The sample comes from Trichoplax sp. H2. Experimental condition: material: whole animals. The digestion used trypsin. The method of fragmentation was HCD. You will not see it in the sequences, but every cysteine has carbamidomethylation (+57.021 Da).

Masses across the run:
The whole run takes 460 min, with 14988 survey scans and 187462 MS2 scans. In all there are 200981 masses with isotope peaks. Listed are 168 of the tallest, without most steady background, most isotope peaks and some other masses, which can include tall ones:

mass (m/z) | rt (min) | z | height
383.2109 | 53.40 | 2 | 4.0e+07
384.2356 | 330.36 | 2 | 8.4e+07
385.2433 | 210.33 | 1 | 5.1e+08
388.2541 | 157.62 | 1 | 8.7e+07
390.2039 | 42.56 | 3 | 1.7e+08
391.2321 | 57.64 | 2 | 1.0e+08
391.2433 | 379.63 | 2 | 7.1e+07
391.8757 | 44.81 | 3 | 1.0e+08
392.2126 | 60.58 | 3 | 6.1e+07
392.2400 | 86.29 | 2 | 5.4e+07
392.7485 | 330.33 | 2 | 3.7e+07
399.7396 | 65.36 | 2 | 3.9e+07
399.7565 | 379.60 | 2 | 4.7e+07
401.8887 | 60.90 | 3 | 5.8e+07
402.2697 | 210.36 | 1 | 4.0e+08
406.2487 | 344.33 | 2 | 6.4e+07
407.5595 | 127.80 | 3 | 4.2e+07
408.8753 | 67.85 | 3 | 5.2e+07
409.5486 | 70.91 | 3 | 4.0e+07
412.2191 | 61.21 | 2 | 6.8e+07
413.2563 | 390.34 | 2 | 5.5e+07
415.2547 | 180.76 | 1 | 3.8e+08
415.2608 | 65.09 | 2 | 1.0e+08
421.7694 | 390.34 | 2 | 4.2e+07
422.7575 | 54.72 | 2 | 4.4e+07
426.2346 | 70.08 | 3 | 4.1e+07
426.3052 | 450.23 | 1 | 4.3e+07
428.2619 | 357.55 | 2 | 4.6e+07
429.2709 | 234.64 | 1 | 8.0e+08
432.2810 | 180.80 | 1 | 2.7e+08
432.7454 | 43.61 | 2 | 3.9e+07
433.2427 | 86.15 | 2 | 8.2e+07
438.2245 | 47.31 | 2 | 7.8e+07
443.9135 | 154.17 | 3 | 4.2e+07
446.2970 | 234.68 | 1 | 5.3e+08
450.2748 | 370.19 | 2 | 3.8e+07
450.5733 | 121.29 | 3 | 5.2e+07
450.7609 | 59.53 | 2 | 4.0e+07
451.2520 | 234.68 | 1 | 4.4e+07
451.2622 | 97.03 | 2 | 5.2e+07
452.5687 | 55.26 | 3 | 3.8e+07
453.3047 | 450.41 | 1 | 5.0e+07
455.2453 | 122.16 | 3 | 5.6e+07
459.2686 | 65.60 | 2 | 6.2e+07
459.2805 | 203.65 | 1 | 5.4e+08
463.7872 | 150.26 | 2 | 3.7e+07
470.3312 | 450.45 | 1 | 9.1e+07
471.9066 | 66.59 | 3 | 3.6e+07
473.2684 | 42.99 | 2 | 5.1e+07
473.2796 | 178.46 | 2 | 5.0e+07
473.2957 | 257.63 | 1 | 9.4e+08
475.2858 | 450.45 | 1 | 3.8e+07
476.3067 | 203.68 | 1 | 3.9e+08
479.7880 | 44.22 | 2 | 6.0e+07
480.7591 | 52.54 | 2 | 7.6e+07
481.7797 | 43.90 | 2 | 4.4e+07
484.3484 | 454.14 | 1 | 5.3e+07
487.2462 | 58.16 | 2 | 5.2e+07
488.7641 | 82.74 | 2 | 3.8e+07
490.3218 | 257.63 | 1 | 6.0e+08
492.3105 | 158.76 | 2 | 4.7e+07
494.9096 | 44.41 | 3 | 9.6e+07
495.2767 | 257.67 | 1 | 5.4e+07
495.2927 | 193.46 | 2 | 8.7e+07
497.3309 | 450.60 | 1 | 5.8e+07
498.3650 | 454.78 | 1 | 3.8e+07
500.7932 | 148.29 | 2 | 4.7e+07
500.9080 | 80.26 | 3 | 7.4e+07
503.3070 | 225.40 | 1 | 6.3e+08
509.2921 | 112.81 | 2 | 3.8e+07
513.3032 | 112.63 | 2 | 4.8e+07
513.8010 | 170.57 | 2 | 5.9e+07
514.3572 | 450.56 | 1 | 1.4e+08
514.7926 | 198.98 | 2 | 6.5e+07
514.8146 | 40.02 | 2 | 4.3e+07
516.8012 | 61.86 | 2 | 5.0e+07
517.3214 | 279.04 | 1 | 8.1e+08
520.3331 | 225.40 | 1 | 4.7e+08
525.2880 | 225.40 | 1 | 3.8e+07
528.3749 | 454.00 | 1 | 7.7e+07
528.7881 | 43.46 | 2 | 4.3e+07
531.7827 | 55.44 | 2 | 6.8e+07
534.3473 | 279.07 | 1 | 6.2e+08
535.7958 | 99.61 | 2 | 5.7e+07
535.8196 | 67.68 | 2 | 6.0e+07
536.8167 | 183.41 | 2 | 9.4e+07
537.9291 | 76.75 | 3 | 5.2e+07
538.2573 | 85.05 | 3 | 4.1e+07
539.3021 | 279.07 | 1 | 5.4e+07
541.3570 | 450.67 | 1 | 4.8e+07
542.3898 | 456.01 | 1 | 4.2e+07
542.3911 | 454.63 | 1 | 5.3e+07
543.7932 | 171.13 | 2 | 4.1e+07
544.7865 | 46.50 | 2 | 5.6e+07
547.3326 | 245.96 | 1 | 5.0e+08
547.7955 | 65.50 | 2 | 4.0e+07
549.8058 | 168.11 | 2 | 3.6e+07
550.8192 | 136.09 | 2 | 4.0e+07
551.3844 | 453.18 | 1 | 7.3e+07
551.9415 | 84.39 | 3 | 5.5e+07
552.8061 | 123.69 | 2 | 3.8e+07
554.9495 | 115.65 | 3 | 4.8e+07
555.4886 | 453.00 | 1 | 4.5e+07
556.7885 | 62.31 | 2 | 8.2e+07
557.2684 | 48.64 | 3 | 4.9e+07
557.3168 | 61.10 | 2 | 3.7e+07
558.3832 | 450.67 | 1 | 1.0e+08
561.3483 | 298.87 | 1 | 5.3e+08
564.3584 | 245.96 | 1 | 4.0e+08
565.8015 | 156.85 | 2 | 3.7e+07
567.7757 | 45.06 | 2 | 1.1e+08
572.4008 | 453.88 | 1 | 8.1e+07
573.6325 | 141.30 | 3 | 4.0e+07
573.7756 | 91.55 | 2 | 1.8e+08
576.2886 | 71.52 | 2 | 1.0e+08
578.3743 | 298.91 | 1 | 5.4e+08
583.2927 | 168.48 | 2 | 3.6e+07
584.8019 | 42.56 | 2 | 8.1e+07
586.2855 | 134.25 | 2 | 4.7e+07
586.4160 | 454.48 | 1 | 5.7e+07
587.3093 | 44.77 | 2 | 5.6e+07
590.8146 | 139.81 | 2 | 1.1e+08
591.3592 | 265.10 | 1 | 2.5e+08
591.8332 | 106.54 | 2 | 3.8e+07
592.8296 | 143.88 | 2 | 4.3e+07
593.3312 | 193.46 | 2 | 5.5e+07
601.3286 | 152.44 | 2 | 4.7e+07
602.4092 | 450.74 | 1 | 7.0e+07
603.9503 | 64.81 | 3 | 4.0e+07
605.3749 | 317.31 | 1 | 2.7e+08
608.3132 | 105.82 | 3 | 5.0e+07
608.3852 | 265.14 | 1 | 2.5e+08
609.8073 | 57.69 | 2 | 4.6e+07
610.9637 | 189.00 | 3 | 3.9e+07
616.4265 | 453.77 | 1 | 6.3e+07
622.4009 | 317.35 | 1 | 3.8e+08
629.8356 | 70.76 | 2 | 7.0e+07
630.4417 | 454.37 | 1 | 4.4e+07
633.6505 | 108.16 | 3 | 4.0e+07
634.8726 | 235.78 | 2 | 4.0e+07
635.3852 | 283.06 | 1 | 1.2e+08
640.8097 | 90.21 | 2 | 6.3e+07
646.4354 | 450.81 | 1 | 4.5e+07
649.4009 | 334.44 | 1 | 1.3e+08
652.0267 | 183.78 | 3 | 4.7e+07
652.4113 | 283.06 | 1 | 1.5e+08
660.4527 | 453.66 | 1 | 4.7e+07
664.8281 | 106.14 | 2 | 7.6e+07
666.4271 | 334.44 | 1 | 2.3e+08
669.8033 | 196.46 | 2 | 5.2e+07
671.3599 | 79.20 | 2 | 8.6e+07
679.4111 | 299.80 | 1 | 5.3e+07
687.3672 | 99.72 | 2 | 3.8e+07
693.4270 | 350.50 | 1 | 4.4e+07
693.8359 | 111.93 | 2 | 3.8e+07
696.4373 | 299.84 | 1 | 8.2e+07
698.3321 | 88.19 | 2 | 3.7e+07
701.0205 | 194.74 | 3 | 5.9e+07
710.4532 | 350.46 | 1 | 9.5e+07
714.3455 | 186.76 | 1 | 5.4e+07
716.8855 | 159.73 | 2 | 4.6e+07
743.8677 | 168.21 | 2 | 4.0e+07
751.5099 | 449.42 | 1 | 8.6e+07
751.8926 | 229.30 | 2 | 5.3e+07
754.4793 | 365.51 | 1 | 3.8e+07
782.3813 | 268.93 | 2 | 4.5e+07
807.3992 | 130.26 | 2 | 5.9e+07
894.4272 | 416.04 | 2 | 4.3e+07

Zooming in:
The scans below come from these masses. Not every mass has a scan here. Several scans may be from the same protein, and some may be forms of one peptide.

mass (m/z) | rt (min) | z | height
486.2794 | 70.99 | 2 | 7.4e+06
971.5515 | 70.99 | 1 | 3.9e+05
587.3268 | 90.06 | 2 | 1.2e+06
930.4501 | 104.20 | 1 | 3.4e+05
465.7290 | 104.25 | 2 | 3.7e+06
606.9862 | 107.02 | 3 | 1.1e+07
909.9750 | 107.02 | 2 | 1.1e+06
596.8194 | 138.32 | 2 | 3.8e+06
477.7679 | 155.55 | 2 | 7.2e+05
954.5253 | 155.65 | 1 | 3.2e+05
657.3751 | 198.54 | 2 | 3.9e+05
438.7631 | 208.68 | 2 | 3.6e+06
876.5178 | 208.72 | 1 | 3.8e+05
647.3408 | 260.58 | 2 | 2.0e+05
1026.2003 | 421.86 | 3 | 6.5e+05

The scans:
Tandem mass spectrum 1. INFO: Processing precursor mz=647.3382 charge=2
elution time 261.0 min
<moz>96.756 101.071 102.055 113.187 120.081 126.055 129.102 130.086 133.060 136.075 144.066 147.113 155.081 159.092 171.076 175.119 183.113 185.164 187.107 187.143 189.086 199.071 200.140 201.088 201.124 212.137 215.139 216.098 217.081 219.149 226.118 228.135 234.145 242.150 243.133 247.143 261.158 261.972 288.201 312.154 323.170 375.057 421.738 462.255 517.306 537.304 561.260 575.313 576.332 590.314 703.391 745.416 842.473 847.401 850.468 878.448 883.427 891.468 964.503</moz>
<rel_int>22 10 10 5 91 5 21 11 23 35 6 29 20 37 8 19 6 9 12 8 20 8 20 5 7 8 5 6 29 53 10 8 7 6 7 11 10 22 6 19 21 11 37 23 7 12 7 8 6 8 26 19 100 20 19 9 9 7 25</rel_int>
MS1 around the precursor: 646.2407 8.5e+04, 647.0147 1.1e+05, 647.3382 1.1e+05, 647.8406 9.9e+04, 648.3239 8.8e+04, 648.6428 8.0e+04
Candidates: {"DTLNFIQSLDK": "very strong"}
Peak identities:
imm(Q) 101.071
imm(F) 120.081
y1-H2O 129.102
y1-NH3 130.086
y1 147.113
a2 189.086
b2-H2O 199.071
b2 217.081
b3-H2O 312.154
y4 462.255
y5 590.314
y6 703.391
y7 850.468
y8 964.503

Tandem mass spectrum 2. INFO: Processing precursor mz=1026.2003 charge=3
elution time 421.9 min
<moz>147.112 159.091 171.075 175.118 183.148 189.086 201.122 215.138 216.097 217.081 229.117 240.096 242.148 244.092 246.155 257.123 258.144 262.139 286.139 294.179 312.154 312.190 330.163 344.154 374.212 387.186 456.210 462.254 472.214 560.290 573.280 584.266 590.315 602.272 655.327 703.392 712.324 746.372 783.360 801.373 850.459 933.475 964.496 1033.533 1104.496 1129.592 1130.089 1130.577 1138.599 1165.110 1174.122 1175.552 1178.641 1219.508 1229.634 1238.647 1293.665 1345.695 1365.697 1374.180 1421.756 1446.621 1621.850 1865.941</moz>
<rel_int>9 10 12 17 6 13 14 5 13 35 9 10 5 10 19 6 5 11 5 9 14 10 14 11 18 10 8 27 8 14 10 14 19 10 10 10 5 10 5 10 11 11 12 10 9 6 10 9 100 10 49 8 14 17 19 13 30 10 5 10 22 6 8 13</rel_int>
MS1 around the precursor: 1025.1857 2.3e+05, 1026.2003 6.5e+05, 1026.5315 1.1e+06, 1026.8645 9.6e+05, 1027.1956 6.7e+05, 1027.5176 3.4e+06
Relative to scan 1, the neutral mass is about 1782.92 Da heavier. Shared peaks include scan 1's y1, y4, y5, y6, y7 and y8.
Candidates: {"TDLGSQQAPLTVEDSIKDTLNFIQSLDK": "strong"}
Peak identities:
y1 147.112
a2 189.086
internal-TV 201.122
internal-LT 215.138
internal-SQ 216.097
b2 217.081
internal-DL 229.117
internal-IQ 242.148
internal-QQ 257.123
internal-LGS 258.144
y2 262.139
internal-DLG 286.139
internal-PLT-H2O 294.179
b3-H2O 312.154
internal-PLT 312.190
b3 330.163
internal-SQQ 344.154
b4 387.186
b5-H2O 456.210
y4 462.254
y5-NH3 573.280
b6-H2O 584.266
y5 590.315
b6 602.272
internal-PLTVED 655.327
y6 703.392
b7-H2O 712.324
b8-H2O 783.360
b8 801.373
y7 850.459
y16++ 933.475
y8 964.496
y18++ 1033.533
y20-H2O++ 1129.592
y20-NH3++ 1130.089
y20++ 1138.599
y21-H2O++ 1165.110
y21++ 1174.122
y10 1178.641
y22-NH3++ 1229.634
y11 1293.665
y24++ 1345.695
y25-NH3++ 1365.697
y12 1421.756
y14 1621.850
y16 1865.941

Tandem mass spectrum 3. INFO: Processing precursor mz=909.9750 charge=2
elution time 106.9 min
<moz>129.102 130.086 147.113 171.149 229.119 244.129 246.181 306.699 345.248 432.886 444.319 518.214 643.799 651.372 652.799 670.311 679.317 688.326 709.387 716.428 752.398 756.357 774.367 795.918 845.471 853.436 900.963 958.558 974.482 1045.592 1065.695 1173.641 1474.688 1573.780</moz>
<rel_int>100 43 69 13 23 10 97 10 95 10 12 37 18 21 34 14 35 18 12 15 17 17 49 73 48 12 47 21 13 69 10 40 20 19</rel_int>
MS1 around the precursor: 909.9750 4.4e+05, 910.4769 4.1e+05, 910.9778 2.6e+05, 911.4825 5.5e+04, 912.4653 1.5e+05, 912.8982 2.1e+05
Candidates: {"LDSSDKQSIENSAVVVK": "very strong"}
Peak identities:
y1-H2O 129.102
y1-NH3 130.086
y1 147.113
b2 229.119
internal-DK 244.129
y2 246.181
y3 345.248
y4 444.319
b5 518.214
b12-H2O++ 643.799
y12++ 651.372
b12++ 652.799
b13-H2O++ 679.317
b13++ 688.326
y7 716.428
y14++ 752.398
b7-H2O 756.357
b7 774.367
y15++ 795.918
y8 845.471
y16++ 853.436
parent-H2O++ 900.963
y9 958.558
b9 974.482
y10 1045.592
y11 1173.641
b14 1474.688
b15 1573.780

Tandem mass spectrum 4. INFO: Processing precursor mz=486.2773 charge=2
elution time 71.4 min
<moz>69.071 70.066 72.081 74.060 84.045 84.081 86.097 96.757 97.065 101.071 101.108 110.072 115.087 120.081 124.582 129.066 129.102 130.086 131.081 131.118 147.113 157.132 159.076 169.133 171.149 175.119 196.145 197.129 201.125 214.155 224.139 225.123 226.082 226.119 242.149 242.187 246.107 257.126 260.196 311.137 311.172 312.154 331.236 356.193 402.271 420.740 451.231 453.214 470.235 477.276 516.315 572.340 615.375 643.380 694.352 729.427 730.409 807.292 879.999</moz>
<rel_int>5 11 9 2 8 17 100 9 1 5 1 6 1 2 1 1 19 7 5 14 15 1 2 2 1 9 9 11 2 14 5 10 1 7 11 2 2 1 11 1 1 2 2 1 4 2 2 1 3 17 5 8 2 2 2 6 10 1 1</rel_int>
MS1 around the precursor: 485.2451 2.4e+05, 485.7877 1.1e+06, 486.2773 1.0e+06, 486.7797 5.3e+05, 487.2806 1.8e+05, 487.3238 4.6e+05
Candidates: {"QLSASPQLK": "strong"}
Peak identities:
imm(P) 70.066
imm(Q-NH3) 84.045
imm(K-NH3) 84.081
imm(L/I) 86.097
a1 101.071
imm(K) 101.108
y1-H2O 129.102
y1-NH3 130.086
internal-SA-CO 131.081
y1 147.113
internal-SA 159.076
internal-LS 201.125
a2 214.155
b2-H2O 224.139
b2-NH3 225.123
internal-PQ 226.119
b2 242.149
y2-H2O 242.187
internal-SAS 246.107
y2 260.196
b3-H2O 311.172
b3-NH3 312.154
parent-H2O++ 477.276
y5 572.340
y6 643.380
b7-H2O 694.352
y7 730.409

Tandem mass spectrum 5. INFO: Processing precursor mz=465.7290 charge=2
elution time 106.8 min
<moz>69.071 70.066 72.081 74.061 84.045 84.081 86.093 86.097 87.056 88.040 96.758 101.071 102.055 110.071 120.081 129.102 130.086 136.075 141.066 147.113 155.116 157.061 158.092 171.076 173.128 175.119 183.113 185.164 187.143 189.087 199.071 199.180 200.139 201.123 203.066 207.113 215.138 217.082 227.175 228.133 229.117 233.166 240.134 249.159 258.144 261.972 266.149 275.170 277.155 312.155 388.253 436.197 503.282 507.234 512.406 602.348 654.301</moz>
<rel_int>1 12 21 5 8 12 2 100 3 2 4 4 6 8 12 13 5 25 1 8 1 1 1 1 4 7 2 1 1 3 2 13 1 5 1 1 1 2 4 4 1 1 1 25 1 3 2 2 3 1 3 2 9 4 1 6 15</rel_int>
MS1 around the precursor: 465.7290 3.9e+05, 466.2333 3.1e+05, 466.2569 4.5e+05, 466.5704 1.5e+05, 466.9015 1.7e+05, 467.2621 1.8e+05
Candidates: {"YIFATCR": "strong"}
Peak identities:
imm(T) 74.061
imm(L/I) 86.097
imm(F) 120.081
imm(Y) 136.075
y1-NH3 158.092
y1 175.119
a2 249.159
b2 277.155
y3 436.197
y4 507.234
y5 654.301

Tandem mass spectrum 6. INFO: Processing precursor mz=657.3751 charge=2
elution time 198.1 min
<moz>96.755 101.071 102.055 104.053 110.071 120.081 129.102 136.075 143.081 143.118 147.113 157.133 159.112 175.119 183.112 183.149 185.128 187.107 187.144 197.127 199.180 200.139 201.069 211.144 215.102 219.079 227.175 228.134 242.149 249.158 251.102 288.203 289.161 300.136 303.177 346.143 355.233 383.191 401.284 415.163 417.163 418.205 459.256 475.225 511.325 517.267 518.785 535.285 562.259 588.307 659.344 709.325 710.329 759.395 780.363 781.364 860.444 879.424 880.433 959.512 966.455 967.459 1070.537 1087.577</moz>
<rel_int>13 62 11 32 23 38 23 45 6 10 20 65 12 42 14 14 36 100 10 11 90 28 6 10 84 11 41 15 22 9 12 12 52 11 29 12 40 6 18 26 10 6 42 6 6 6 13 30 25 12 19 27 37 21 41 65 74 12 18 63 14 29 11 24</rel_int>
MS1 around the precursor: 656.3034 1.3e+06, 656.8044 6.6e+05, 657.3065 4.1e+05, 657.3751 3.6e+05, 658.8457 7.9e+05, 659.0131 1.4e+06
Candidates: {"LLQVTNEDLIR": "very strong"}
Peak identities:
imm(Q) 101.071
imm(E) 102.055
y1 175.119
a2 199.180
b2 227.175
y2 288.203
b3 355.233
y3 401.284
y9-H2O++ 535.285
y6 759.395
y7 860.444
y8 959.512
y9-NH3 1070.537
y9 1087.577

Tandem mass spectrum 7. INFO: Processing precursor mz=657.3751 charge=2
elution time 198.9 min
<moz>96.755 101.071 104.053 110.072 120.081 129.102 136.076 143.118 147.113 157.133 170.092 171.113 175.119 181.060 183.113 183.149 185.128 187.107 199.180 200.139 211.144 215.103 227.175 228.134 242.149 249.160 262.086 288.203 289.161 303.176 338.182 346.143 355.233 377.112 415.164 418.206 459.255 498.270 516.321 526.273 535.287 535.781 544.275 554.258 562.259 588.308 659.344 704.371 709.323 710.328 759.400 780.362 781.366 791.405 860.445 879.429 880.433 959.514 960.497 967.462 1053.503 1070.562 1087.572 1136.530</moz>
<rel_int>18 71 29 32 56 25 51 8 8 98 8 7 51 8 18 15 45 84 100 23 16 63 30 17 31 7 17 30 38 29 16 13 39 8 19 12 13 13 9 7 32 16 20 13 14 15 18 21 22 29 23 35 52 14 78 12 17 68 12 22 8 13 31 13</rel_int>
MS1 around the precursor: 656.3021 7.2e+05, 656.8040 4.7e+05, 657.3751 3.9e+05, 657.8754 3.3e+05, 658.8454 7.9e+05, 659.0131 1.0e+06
Same precursor as scan 6. Shared peaks include scan 6's b2, b3, y1, y2, y6, y7, y8 and y9.
Candidates: {"LLQVTNEDLIR": "very strong"}
Peak identities:
imm(Q) 101.071
y1 175.119
a2 199.180
b2 227.175
y2 288.203
b3 355.233
y9-H2O++ 535.287
y9-NH3++ 535.781
y6 759.400
y7 860.445
y8 959.514
y9 1087.572
Looks chimeric with: DVMSVAFSADNR, charge 2, m/z 656.30; its peaks: b2 215.103, y2 289.161, b3 346.143, y5 562.259, y6 709.323, y7 780.362, y8 879.429

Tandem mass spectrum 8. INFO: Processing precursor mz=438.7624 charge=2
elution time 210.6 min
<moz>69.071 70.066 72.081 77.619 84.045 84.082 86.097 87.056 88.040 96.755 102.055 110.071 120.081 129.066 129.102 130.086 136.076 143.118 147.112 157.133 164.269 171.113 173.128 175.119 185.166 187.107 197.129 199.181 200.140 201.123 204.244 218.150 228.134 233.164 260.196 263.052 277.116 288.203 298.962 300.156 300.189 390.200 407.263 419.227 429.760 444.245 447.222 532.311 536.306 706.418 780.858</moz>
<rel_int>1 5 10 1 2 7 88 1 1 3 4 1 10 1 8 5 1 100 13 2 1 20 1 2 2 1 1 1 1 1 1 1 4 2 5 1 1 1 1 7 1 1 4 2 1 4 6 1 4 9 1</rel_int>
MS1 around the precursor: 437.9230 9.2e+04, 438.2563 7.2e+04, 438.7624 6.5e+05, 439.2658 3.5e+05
Candidates: {"GLGLEFIK": "very strong"}
Peak identities:
imm(E-H2O) 84.045
imm(K-NH3) 84.082
imm(L/I) 86.097
imm(E) 102.055
imm(F) 120.081
y1-H2O 129.102
y1-NH3 130.086
a2 143.118
y1 147.112
b2 171.113
a3 200.140
b3 228.134
y2 260.196
internal-EF 277.116
internal-GLE 300.156
internal-LEF 390.200
y3 407.263
parent-H2O++ 429.760
internal-GLEF 447.222
y4 536.306
y6 706.418

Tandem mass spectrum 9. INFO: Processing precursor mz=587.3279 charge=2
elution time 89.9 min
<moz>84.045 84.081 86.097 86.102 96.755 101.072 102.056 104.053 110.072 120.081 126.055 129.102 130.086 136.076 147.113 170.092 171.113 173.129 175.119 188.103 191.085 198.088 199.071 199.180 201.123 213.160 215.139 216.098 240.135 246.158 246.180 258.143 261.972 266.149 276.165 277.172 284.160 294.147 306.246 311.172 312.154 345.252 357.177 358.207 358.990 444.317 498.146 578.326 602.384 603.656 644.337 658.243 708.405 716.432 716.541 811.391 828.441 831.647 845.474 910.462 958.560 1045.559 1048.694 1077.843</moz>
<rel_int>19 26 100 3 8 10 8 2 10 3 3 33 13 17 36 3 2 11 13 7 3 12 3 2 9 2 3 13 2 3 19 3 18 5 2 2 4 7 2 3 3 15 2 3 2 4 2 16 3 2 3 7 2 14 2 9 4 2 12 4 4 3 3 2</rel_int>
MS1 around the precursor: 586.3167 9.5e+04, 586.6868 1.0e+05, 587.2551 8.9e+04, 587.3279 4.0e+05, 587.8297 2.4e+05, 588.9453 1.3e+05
Against scan 3, this peptide measures about 645.29 Da lighter. The peaks in common include scan 3's y1, y2, y3, y4, y7, y8 and y9.
Candidates: {"QSIENSAVVVK": "very strong"}
Peak identities:
imm(E-H2O) 84.045
imm(K-NH3) 84.081
imm(L/I) 86.097
a1 101.072
imm(E) 102.056
y1-H2O 129.102
y1-NH3 130.086
y1 147.113
internal-AV 171.113
internal-SI-CO 173.129
a2 188.103
b2-H2O 198.088
b2-NH3 199.071
internal-SI 201.123
b2 216.098
internal-SAV-H2O 240.135
y2 246.180
internal-SAV 258.143
b3-H2O 311.172
b3-NH3 312.154
y3 345.252
internal-IEN 357.177
y4 444.317
parent-H2O++ 578.326
y6 602.384
y7 716.432
b8-H2O 811.391
y8-NH3 828.441
y8 845.474
b9-H2O 910.462
y9 958.560

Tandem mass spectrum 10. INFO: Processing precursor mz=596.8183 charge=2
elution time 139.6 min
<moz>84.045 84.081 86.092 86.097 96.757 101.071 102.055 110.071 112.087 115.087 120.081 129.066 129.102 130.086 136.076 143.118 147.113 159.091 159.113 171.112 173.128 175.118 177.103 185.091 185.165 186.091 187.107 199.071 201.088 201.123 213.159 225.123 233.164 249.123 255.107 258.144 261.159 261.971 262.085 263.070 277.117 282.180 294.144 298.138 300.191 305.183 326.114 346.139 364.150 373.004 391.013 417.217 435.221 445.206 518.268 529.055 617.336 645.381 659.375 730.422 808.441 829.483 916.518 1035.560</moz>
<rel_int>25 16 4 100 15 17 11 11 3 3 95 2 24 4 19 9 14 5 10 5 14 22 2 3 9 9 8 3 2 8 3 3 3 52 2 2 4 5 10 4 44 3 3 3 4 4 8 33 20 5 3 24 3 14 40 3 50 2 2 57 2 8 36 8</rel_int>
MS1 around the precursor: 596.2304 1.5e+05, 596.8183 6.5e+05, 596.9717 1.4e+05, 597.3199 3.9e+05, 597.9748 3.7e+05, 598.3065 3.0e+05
Candidates: {"FESVLVTGANR": "very strong"}
Peak identities:
imm(E-H2O) 84.045
imm(L/I) 86.097
internal-GA-CO 101.071
imm(E) 102.055
imm(R-NH3) 112.087
imm(F) 120.081
internal-GA 129.066
internal-SV-CO 159.113
internal-VT-CO 173.128
y1 175.118
internal-VL-CO 185.165
internal-SV 187.107
internal-VT 201.123
internal-VL 213.159
a2 249.123
internal-VTG 258.144
b2 277.117
internal-SVL-H2O 282.180
internal-SVL 300.191
b3-H2O 346.139
b3 364.150
y4 417.217
b4-H2O 445.206
y5 518.268
y6 617.336
y7 730.422
y8 829.483
y9 916.518

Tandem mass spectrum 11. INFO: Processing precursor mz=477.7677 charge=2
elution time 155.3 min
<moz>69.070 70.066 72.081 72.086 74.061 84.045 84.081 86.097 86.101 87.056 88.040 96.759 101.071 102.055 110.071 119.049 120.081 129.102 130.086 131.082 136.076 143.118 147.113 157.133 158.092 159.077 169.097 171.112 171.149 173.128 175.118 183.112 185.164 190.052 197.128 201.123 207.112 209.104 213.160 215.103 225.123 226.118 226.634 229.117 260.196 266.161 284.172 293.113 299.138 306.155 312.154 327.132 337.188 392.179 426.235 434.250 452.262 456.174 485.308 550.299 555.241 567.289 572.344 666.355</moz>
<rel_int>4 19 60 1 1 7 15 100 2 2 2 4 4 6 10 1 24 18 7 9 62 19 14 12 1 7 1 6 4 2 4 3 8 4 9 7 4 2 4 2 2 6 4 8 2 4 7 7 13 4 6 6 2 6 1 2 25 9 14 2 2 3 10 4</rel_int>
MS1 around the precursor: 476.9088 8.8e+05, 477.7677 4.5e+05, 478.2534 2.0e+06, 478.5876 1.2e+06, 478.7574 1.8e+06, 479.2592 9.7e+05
Compared with scan 4, this peptide measures about 17.02 Da lighter. The peaks in common include scan 4's y1, y2 and y5. Shifted by that mass: that scan's b2 to 225.123.
Candidates: {"[Gln->pyro-Glu]-QLSASPQLK": "very strong"}
Peak identities:
imm(P) 70.066
a1 84.045
imm(K-NH3) 84.081
imm(L/I) 86.097
imm(Q) 101.071
y1-H2O 129.102
y1-NH3 130.086
y1 147.113
a2 197.128
b2-H2O 207.112
b2 225.123
y2 260.196
b3 312.154
internal-SPQL 426.235
y4 485.308
y5 572.344
Looks chimeric with: YYEVIVVDPAHK, charge 3, m/z 478.25; its peaks: y2 284.172, b2 327.132, y4 452.262, b3 456.174, b4 555.241, y5 567.289, y6 666.355

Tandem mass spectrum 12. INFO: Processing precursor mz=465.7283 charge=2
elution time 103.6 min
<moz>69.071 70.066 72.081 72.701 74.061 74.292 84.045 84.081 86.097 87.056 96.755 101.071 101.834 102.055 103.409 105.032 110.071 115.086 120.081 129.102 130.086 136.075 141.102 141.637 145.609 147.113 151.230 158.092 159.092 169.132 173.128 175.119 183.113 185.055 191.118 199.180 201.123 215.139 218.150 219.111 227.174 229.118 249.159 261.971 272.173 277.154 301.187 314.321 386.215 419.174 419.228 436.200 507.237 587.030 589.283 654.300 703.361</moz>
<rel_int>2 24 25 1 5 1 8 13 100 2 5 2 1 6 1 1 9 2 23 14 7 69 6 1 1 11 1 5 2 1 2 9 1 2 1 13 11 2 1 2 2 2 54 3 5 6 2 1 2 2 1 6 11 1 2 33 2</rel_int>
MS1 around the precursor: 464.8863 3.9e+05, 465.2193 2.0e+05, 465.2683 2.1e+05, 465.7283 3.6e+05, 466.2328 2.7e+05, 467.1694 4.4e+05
The same precursor as scan 5, but 3 min earlier. Recurring here: that scan's b2, y1, y3, y4 and y5.
Candidates: {"YIFATCR": "strong"}
Peak identities:
imm(T) 74.061
imm(L/I) 86.097
imm(F) 120.081
imm(Y) 136.075
y1-NH3 158.092
y1 175.119
internal-FA-CO 191.118
internal-FA 219.111
a2 249.159
b2 277.154
y3-NH3 419.174
y3 436.200
y4 507.237
y5 654.300

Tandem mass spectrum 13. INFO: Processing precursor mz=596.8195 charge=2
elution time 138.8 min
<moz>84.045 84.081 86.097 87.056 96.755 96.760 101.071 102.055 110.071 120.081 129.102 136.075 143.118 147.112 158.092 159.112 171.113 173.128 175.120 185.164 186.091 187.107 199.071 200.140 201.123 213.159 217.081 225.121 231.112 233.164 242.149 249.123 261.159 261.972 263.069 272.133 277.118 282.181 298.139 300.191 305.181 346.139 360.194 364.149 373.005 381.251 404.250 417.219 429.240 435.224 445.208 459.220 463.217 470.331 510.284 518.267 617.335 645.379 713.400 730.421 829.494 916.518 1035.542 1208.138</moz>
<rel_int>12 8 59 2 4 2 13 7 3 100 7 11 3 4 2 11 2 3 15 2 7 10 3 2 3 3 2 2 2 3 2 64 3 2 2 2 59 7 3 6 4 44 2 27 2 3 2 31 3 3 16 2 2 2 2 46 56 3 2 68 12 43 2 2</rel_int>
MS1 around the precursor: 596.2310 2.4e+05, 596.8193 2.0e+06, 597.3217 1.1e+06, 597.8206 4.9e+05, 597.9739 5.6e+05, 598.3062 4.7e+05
The same precursor as scan 10. Shared peaks include that scan's b3, y1, y4, y5, y6, y7, y8 and y9.
Candidates: {"FESVLVTGANR": "very strong"}
Peak identities:
imm(E-H2O) 84.045
imm(L/I) 86.097
imm(N) 87.056
imm(E) 102.055
imm(F) 120.081
y1-NH3 158.092
internal-SV-CO 159.112
internal-VT-CO 173.128
y1 175.120
internal-VL-CO 185.164
internal-SV 187.107
internal-ES-H2O 199.071
internal-VT 201.123
internal-VL 213.159
internal-ES 217.081
a2 249.123
y2-NH3 272.133
b2 277.118
internal-SVL-H2O 282.181
internal-SVL 300.191
b3-H2O 346.139
y3 360.194
b3 364.149
y4 417.219
a4 435.224
b4-H2O 445.208
b4 463.217
y5 518.267
y6 617.335
y7-NH3 713.400
y7 730.421
y8 829.494
y9 916.518

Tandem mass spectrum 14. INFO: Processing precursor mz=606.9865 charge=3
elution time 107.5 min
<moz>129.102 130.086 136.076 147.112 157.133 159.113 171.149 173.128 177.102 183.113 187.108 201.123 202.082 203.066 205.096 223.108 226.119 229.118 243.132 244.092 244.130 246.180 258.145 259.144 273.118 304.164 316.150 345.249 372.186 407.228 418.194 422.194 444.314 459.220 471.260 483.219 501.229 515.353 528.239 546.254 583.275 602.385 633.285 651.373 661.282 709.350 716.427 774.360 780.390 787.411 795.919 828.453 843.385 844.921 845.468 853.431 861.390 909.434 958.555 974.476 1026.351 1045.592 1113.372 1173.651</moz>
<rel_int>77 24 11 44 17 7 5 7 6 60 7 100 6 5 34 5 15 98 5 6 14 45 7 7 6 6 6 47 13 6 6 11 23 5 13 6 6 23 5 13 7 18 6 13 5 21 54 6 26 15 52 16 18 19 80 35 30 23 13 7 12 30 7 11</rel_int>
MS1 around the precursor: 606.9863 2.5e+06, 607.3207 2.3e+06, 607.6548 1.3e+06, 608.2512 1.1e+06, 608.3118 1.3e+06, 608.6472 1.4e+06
Same neutral mass as scan 3, at another charge. Shared peaks include that scan's y7, y8, y9, y10, y11, y12++, y15++ and y16++.
Candidates: {"LDSSDKQSIENSAVVVK": "very strong"}
Peak identities:
y1-H2O 129.102
y1-NH3 130.086
y1 147.112
y3++ 173.128
a2 201.123
internal-NS 202.082
internal-DS 203.066
b2 229.118
internal-IE 243.132
internal-EN 244.092
internal-DK 244.130
y2 246.180
internal-SAV 258.145
internal-NSA 273.118
b3 316.150
y3 345.249
internal-DKQ 372.186
internal-SSDK 418.194
b8-H2O++ 422.194
y4 444.314
internal-SDKQ 459.220
y5 515.353
y6 602.385
y12++ 651.373
y7 716.427
b7 774.360
y15-NH3++ 787.411
y15++ 795.919
b8-H2O 843.385
y16-NH3++ 844.921
y8 845.468
y16++ 853.431
b8 861.390
y9 958.555
b9 974.476
y10 1045.592
y11 1173.651

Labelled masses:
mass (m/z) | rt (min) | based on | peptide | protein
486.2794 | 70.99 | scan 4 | QLSASPQLK | Uncharacterized protein (B3RWR1)
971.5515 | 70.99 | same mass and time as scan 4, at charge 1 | QLSASPQLK | Uncharacterized protein (B3RWR1)
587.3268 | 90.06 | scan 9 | QSIENSAVVVK | Uncharacterized protein (B3RWR1)
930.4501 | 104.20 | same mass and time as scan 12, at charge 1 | YIFATCR | Uncharacterized protein (B3RWR1)
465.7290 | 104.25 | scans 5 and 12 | YIFATCR | Uncharacterized protein (B3RWR1)
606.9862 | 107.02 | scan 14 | LDSSDKQSIENSAVVVK | Uncharacterized protein (B3RWR1)
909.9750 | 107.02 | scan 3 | LDSSDKQSIENSAVVVK | Uncharacterized protein (B3RWR1)
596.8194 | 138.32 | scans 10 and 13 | FESVLVTGANR | Uncharacterized protein (B3RWR1)
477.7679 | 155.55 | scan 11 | [Gln->pyro-Glu]-QLSASPQLK | Uncharacterized protein (B3RWR1)
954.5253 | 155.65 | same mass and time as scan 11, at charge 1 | [Gln->pyro-Glu]-QLSASPQLK | Uncharacterized protein (B3RWR1)
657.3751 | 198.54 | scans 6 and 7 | LLQVTNEDLIR | Uncharacterized protein (B3RWR1)
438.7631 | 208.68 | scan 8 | GLGLEFIK | Uncharacterized protein (B3RWR1)
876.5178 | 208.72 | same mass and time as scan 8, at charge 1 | GLGLEFIK | Uncharacterized protein (B3RWR1)
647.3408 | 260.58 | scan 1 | DTLNFIQSLDK | Uncharacterized protein (B3RWR1)
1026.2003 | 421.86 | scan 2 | TDLGSQQAPLTVEDSIKDTLNFIQSLDK | Uncharacterized protein (B3RWR1)

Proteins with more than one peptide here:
- Scans 1, 2, 3, 4, 5, 6, 7, 8, 9, 10, 11, 12, 13 and 14: 9 peptides of Uncharacterized protein (TRIADDRAFT_56846, B3RWR1, Trichoplax adhaerens). These scans cover residues 6-40, 65-81, 104-114 and 202-229 of its 245 residues.